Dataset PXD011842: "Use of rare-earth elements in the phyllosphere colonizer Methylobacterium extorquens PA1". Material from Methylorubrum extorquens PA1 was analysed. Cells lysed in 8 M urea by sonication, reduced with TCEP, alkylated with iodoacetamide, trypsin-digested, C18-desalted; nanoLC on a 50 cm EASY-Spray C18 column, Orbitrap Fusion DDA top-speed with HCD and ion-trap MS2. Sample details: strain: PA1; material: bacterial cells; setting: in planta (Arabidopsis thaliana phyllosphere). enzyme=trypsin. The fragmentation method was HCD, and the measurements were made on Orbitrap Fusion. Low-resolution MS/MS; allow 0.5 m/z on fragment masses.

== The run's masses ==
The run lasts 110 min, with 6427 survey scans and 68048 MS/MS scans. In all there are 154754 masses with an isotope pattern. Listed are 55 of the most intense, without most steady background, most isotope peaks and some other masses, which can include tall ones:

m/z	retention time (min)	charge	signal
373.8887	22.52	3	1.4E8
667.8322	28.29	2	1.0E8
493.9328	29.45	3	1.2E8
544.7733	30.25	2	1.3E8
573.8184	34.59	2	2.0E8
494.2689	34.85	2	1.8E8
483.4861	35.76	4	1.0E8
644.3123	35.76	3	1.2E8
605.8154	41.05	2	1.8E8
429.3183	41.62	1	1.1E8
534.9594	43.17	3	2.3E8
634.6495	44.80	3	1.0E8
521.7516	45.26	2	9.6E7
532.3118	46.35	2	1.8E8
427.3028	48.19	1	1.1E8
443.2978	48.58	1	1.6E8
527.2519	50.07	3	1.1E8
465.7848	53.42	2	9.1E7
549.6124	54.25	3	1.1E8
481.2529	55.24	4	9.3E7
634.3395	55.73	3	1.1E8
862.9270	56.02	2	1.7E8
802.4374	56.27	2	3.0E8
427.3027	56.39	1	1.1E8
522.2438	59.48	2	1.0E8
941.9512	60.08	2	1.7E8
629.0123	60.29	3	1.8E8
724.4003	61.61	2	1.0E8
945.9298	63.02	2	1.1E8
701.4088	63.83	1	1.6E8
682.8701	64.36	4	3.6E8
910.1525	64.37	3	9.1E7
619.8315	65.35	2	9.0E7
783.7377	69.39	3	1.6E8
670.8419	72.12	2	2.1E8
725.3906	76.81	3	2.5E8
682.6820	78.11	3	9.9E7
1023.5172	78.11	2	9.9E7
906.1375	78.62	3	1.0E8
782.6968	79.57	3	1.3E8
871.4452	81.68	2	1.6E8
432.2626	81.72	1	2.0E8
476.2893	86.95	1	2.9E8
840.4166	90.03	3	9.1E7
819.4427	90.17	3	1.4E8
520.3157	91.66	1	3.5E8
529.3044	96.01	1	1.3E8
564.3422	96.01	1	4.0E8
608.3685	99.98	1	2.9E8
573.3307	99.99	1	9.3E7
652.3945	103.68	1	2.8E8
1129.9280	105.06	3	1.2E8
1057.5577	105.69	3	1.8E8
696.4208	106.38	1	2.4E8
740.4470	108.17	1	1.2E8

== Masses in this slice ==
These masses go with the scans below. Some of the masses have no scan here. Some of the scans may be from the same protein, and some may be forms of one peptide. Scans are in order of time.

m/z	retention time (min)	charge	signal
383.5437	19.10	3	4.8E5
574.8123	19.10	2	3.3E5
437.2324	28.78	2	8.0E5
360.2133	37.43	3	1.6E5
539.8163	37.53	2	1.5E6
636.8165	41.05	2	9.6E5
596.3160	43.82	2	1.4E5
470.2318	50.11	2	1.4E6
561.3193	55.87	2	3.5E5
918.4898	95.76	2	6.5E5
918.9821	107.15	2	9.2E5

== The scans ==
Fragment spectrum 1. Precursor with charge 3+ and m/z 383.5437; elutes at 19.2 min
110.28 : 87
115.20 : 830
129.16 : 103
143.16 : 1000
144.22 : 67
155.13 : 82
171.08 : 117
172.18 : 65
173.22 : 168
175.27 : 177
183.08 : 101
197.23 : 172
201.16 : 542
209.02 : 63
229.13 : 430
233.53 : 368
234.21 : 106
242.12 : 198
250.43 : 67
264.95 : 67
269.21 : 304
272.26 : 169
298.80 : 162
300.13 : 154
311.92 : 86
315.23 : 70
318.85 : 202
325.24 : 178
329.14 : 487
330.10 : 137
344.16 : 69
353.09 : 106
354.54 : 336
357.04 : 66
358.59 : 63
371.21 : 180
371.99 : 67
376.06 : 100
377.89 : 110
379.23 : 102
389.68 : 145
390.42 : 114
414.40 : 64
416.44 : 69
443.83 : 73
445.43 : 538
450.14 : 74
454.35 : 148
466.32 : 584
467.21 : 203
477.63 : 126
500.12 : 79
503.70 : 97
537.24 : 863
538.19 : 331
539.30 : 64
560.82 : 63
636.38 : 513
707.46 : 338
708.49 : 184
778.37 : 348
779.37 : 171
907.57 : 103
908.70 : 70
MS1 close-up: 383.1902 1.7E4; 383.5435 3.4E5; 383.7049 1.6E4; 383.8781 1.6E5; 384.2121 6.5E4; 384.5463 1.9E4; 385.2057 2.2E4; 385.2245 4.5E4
What it could be:
#1 AAVEAAVAHGPR [confident, 99%]
From: SAM-dependent methyltransferase (BK022_17430, A0A1S1P4Z0, Methylorubrum extorquens)
Explained peaks: {"110.28": "immonium H", "115.20": "a2", "143.16": "b2", "175.27": "y1", "242.12": "b3", "269.21": "y5 2+", "272.26": "y2", "318.85": "y6 2+", "329.14": "y3", "354.54": "y7 2+", "371.21": "b4", "377.89": "precursor-H2O 3+", "389.68": "y8 2+", "454.35": "y9 2+", "466.32": "y4", "467.21": "y4 13C", "503.70": "y10 2+", "537.24": "y5", "538.19": "y5 13C", "636.38": "y6", "707.46": "y7", "708.49": "y7 13C", "778.37": "y8", "779.37": "y8 13C", "907.57": "y9", "908.70": "y9 13C"}

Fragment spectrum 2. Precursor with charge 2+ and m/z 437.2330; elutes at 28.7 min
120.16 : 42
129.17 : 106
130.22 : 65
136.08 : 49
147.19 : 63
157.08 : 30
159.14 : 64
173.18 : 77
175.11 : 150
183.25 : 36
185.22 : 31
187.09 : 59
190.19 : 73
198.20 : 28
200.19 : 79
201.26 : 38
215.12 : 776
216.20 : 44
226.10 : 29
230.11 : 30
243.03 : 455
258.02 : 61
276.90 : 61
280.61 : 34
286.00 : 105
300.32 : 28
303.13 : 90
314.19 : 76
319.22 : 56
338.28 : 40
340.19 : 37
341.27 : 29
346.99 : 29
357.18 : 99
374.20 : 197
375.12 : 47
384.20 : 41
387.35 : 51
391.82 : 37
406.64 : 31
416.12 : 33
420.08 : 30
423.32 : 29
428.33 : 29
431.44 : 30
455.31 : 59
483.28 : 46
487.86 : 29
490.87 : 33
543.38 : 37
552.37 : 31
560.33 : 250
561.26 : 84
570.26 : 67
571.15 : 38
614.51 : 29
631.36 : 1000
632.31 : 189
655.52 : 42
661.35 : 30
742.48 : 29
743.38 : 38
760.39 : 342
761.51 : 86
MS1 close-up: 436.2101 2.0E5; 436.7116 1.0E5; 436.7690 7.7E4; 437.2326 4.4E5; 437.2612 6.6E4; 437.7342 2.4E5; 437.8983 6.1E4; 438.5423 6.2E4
What it could be:
#1 IEAWAQR [confident, 99%]
From: SAM-dependent methyltransferase (BK022_17430, A0A1S1P4Z0, Methylorubrum extorquens)
Explained peaks: {"157.08": "y1-H2O", "159.14": "immonium W", "175.11": "y1", "215.12": "a2", "243.03": "b2", "303.13": "y2", "314.19": "b3", "357.18": "y3-NH3", "374.20": "y3", "375.12": "y3 13C", "560.33": "y4", "561.26": "y4 13C", "631.36": "y5", "632.31": "y5 13C", "743.38": "y6-NH3", "760.39": "y6", "761.51": "y6 13C"}

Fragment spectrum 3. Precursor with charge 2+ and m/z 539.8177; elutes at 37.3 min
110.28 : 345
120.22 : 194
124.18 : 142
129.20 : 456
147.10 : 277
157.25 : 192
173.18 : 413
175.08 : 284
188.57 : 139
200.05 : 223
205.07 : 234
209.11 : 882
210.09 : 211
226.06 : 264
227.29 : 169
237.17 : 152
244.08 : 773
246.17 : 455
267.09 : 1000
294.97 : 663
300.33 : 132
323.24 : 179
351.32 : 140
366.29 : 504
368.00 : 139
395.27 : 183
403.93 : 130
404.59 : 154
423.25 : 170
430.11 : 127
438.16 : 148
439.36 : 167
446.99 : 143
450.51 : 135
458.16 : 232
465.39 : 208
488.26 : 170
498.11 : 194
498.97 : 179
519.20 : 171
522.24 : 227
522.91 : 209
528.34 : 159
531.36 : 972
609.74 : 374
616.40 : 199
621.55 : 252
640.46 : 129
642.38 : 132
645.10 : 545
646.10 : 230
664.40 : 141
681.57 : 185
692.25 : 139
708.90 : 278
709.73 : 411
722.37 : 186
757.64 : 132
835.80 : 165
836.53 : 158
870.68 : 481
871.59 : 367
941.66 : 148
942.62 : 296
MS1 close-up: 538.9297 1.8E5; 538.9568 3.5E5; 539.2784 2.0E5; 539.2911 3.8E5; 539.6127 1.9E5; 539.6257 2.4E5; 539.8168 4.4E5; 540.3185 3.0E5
What it could be:
#1 HALTLLGEPK [confident, 99%]
From: Solute-binding protein family 5 domain-containing protein (BK022_12295, A0A1S1P5A6, Methylorubrum extorquens)
Explained peaks: {"129.20": "y1-H2O", "147.10": "y1", "209.11": "b2", "244.08": "y2", "395.27": "a4", "423.25": "b4", "430.11": "y4", "757.64": "y7", "870.68": "y8", "941.66": "y9"}

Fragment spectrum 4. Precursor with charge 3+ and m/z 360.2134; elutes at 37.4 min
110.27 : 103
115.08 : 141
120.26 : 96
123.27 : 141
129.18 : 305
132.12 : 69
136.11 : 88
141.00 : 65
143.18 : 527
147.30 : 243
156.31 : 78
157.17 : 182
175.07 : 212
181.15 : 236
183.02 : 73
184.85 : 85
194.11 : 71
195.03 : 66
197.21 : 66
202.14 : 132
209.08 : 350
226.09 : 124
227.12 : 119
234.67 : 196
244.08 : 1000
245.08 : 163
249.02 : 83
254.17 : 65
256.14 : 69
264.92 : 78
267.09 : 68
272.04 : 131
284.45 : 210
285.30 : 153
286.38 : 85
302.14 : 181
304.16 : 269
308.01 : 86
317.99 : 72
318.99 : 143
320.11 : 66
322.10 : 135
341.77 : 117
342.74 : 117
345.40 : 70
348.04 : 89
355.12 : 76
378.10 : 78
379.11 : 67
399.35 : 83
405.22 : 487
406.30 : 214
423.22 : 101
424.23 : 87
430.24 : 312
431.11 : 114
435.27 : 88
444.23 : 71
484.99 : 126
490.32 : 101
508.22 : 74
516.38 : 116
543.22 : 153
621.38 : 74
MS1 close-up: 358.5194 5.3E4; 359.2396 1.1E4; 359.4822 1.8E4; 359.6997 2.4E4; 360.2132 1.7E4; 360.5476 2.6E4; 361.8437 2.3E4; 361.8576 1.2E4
The same neutral mass as scan 3, in a different charge state and at about the same time. The peaks in common include that scan's b2, b4, y2 and y4.
What it could be:
#1 HALTLLGEPK [confident, 99%]
From: Solute-binding protein family 5 domain-containing protein (BK022_12295, A0A1S1P5A6, Methylorubrum extorquens)
Explained peaks: {"209.08": "b2", "226.09": "y2-H2O", "244.08": "y2", "272.04": "y5 2+", "304.16": "b3-H2O", "322.10": "b3", "355.12": "y3-H2O", "405.22": "b4-H2O", "423.22": "b4", "430.24": "y4", "431.11": "y4 13C", "543.22": "y5"}

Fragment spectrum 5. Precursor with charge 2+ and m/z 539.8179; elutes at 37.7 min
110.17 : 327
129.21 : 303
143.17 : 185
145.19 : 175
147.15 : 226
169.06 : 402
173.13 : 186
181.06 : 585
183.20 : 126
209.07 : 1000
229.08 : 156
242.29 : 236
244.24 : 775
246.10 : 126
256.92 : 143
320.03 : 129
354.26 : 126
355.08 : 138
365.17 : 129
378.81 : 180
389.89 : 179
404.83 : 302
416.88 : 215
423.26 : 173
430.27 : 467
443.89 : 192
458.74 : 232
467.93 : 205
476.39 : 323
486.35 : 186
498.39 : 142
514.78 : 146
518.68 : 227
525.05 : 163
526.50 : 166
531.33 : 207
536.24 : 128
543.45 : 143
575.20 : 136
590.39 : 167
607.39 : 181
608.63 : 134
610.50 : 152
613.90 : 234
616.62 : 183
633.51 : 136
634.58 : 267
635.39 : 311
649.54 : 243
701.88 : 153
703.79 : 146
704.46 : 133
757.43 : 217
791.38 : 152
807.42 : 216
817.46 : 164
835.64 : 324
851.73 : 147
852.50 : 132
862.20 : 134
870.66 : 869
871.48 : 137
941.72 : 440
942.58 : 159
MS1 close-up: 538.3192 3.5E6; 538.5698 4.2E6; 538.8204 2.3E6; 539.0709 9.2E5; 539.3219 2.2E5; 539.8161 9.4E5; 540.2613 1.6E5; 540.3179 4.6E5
Same precursor as scan 3 and at about the same time. The peaks in common include scan 3's b2, b4, y1, y2, y4, y7, y8 and y9.
What it could be:
#1 HALTLLGEPK [confident, 99%]
From: Solute-binding protein family 5 domain-containing protein (BK022_12295, A0A1S1P5A6, Methylorubrum extorquens)
Explained peaks: {"129.21": "y1-H2O", "147.15": "y1", "181.06": "a2", "209.07": "b2", "244.24": "y2", "423.26": "b4", "430.27": "y4", "536.24": "b5", "543.45": "y5", "649.54": "b6", "757.43": "y7", "817.46": "b8-H2O", "835.64": "b8", "870.66": "y8", "871.48": "y8 13C", "941.72": "y9", "942.58": "y9 13C"}

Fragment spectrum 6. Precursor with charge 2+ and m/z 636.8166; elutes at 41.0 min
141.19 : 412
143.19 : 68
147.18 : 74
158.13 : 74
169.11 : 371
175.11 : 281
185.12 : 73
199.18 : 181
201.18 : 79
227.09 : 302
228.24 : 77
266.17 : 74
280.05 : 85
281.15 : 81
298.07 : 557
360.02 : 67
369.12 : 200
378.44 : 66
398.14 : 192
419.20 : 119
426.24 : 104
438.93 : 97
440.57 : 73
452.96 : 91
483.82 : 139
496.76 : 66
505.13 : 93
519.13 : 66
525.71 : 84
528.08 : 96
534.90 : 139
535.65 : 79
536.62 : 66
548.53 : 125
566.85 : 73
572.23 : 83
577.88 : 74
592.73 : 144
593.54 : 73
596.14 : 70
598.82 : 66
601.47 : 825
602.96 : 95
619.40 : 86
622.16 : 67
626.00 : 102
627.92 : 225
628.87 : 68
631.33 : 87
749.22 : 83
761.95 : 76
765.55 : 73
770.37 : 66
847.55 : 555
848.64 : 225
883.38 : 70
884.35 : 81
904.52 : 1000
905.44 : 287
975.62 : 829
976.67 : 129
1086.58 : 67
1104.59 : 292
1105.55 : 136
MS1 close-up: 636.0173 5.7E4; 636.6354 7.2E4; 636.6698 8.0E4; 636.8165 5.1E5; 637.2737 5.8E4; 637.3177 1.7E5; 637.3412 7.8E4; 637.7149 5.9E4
What it could be:
#1 APEAGPTTELMR [confident, 99%]
From: SAM-dependent methyltransferase (BK022_17430, A0A1S1P4Z0, Methylorubrum extorquens)
Explained peaks: {"141.19": "a2", "158.13": "y1-NH3", "169.11": "b2", "175.11": "y1", "280.05": "b3-H2O", "298.07": "b3", "369.12": "b4", "398.14": "a5", "419.20": "y3", "426.24": "b5", "452.96": "y8 2+", "505.13": "b6-H2O", "548.53": "y4", "601.47": "y11 2+", "627.92": "precursor-H2O 2+", "631.33": "y5-H2O", "847.55": "y7", "848.64": "y7 13C", "904.52": "y8", "905.44": "y8 13C", "975.62": "y9", "976.67": "y9 13C", "1086.58": "y10-H2O", "1104.59": "y10", "1105.55": "y10 13C"}

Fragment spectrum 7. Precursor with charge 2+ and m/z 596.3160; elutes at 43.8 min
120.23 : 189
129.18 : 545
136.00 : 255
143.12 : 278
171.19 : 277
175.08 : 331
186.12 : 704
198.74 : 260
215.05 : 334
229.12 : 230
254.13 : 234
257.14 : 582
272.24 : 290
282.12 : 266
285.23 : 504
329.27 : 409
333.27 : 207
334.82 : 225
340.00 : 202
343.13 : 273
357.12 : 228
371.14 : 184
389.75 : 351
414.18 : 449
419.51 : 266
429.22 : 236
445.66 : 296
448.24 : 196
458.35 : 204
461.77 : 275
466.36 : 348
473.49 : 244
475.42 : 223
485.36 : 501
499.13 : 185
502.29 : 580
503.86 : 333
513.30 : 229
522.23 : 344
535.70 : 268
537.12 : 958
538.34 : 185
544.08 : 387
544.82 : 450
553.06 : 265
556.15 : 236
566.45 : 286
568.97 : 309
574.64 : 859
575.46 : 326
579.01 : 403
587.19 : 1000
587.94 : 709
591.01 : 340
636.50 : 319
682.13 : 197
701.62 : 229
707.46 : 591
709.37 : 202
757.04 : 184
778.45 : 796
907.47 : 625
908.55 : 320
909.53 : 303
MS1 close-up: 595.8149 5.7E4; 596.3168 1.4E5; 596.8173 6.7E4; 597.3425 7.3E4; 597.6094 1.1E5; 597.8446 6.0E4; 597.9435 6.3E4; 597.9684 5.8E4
Compared with scan 1, the neutral mass is about 43.01 Da heavier. The peaks in common include scan 1's y3, y4, y6, y7, y8, y8 2+, y9 and y10 2+. Shifted by that mass: scan 1's b2 to 186.12, b3 to 285.23, b4 to 414.18.
What it could be:
#1 (carb)-AAVEAAVAHGPR [probable, 85%]
From: SAM-dependent methyltransferase (BK022_17430, A0A1S1P4Z0, Methylorubrum extorquens)
Explained peaks: {"175.08": "y1", "186.12": "b2", "254.13": "y2-H2O", "257.14": "a3", "272.24": "y2", "285.23": "b3", "329.27": "y3", "389.75": "y8 2+", "414.18": "b4", "448.24": "y4-H2O", "466.36": "y4", "485.36": "b5", "503.86": "y10 2+", "556.15": "b6", "587.19": "precursor-H2O 2+", "636.50": "y6", "707.46": "y7", "778.45": "y8", "907.47": "y9", "908.55": "y9 13C"}

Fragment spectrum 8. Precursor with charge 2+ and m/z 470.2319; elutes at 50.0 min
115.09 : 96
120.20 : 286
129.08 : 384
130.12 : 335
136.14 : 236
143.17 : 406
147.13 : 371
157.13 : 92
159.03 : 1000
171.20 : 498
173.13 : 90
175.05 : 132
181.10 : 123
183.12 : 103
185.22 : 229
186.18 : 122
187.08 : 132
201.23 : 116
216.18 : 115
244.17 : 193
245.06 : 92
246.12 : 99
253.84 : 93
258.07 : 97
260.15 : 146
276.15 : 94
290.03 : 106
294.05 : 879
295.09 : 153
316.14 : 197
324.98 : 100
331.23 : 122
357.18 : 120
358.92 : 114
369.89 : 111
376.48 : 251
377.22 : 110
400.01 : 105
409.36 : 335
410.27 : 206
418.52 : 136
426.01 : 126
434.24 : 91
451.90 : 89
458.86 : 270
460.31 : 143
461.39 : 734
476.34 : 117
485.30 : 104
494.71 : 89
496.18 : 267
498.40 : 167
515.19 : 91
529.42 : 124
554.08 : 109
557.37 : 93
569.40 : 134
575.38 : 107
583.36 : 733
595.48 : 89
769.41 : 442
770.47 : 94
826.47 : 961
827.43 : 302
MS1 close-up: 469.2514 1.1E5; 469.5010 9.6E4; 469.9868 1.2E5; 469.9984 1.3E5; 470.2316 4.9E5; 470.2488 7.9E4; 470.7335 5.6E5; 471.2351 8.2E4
What it could be:
#1 IGWSSDFK [confident, 99%]
From: SAM-dependent methyltransferase (BK022_17430, A0A1S1P4Z0, Methylorubrum extorquens)
Explained peaks: {"120.20": "immonium F", "129.08": "y1-H2O", "143.17": "a2", "147.13": "y1", "159.03": "immonium W", "171.20": "b2", "294.05": "y2", "357.18": "b3", "409.36": "y3", "461.39": "precursor-H2O 2+", "496.18": "y4", "583.36": "y5", "769.41": "y6", "770.47": "y6 13C", "826.47": "y7", "827.43": "y7 13C"}

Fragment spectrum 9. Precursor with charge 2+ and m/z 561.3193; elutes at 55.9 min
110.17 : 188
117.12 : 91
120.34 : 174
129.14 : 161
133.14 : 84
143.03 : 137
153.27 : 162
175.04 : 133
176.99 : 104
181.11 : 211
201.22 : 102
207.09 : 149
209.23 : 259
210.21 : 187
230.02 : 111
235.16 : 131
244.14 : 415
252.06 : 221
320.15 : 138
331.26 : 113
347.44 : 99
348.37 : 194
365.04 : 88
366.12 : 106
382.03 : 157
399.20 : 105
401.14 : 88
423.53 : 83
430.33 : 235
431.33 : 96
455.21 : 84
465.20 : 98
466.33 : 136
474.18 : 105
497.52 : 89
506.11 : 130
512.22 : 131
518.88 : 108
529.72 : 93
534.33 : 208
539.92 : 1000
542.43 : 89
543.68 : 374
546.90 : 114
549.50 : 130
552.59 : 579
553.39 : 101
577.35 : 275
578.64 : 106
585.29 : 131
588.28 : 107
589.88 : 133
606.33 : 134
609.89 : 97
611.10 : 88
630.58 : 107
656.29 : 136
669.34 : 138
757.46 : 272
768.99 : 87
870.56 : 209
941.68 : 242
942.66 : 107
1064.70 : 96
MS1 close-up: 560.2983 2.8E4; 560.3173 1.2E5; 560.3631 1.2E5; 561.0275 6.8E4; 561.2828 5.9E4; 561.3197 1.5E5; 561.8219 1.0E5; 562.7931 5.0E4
Relative to scan 5, this peptide measures about 43.00 Da heavier. The peaks in common include that scan's y2, y4, y5, y7, y8 and y9. Shifted by that mass: that scan's b2 to 252.06, b4 to 466.33.
What it could be:
#1 (carb)-HALTLLGEPK [probable, 85%]
From: Solute-binding protein family 5 domain-containing protein (BK022_12295, A0A1S1P5A6, Methylorubrum extorquens)
Explained peaks: {"110.17": "immonium H", "129.14": "y1-H2O", "181.11": "b1", "244.14": "y2", "252.06": "b2", "365.04": "b3", "430.33": "y4", "431.33": "y4 13C", "466.33": "b4", "543.68": "y5", "552.59": "precursor-H2O 2+", "656.29": "y6", "757.46": "y7", "870.56": "y8", "941.68": "y9", "942.66": "y9 13C"}

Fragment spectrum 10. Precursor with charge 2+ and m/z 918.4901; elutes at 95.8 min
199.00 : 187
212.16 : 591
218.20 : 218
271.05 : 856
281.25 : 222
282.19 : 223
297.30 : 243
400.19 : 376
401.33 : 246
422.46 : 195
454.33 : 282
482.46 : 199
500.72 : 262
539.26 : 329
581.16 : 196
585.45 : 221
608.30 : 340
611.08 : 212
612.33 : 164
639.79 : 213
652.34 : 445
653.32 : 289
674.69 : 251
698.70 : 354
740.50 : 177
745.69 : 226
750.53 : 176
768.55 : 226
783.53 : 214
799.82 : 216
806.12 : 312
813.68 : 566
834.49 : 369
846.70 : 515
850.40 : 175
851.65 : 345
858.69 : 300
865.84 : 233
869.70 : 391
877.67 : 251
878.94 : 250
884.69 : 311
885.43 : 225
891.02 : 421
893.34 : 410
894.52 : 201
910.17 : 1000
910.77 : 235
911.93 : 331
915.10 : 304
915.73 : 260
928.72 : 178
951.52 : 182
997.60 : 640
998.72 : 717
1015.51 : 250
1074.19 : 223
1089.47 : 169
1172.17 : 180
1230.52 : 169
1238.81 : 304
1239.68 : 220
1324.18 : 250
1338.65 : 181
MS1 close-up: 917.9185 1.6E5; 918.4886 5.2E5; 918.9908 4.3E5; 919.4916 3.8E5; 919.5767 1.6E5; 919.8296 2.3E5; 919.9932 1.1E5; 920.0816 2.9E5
What it could be:
#1 NGVEVVGLAPTFPGGFFK [probable, 90%]
From: SAM-dependent methyltransferase (BK022_17430, A0A1S1P4Z0, Methylorubrum extorquens)
Explained peaks: {"271.05": "b3", "400.19": "b4", "581.16": "b6-NH3", "652.34": "y6", "740.50": "a8", "750.53": "b8-H2O", "768.55": "b8", "783.53": "y15 2+", "997.60": "y9", "1238.81": "y12", "1239.68": "y12 13C", "1338.65": "b14"}

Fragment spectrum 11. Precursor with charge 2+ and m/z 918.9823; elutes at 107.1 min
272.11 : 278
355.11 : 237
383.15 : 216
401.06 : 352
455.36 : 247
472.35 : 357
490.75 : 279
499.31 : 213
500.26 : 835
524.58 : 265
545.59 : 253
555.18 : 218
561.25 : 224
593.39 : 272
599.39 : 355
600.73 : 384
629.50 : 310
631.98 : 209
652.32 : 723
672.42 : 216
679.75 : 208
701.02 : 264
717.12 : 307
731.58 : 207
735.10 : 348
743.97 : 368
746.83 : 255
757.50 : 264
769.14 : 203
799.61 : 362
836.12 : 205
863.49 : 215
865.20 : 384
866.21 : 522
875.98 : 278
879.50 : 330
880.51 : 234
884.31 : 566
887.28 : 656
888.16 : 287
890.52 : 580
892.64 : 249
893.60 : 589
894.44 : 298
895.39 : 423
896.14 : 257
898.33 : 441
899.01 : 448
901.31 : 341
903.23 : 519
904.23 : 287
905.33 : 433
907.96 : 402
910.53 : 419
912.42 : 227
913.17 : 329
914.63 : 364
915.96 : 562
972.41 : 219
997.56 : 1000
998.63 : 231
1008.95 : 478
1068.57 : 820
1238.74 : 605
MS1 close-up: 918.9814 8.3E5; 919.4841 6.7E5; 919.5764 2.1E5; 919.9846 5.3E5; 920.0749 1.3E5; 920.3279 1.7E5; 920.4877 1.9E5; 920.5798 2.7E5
Against scan 10, the neutral mass is about 0.98 Da heavier. Shared peaks include that scan's y6, y9 and y12.
What it could be:
#1 N(deam)GVEVVGLAPTFPGGFFK [probable, 90%]
From: SAM-dependent methyltransferase (BK022_17430, A0A1S1P4Z0, Methylorubrum extorquens)
Explained peaks: {"272.11": "b3", "383.15": "b4-H2O", "401.06": "b4", "499.31": "y9 2+", "500.26": "b5", "555.18": "y5", "599.39": "b6", "652.32": "y6", "997.56": "y9", "998.63": "y9 13C", "1068.57": "y10", "1238.74": "y12"}

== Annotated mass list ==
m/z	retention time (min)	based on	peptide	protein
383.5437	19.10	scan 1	AAVEAAVAHGPR	SAM-dependent methyltransferase (A0A1S1P4Z0)
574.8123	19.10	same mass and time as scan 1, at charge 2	AAVEAAVAHGPR	SAM-dependent methyltransferase (A0A1S1P4Z0)
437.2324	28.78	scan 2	IEAWAQR	SAM-dependent methyltransferase (A0A1S1P4Z0)
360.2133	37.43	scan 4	HALTLLGEPK	Solute-binding protein family 5 domain-containing protein (A0A1S1P5A6)
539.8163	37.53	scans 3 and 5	HALTLLGEPK	Solute-binding protein family 5 domain-containing protein (A0A1S1P5A6)
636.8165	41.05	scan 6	APEAGPTTELMR	SAM-dependent methyltransferase (A0A1S1P4Z0)
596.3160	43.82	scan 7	(carb)-AAVEAAVAHGPR	SAM-dependent methyltransferase (A0A1S1P4Z0)
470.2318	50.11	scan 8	IGWSSDFK	SAM-dependent methyltransferase (A0A1S1P4Z0)
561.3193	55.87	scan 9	(carb)-HALTLLGEPK	Solute-binding protein family 5 domain-containing protein (A0A1S1P5A6)
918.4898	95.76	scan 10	NGVEVVGLAPTFPGGFFK	SAM-dependent methyltransferase (A0A1S1P4Z0)
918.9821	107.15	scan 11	N(deam)GVEVVGLAPTFPGGFFK	SAM-dependent methyltransferase (A0A1S1P4Z0)

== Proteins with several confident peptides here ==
- Scans 1, 2, 6, 7, 8, 10 and 11: 5 peptides of SAM-dependent methyltransferase (BK022_17430, A0A1S1P4Z0, Methylorubrum extorquens). These scans cover residues 6-17, 41-52, 175-182 and 186-210 of its 218 residues.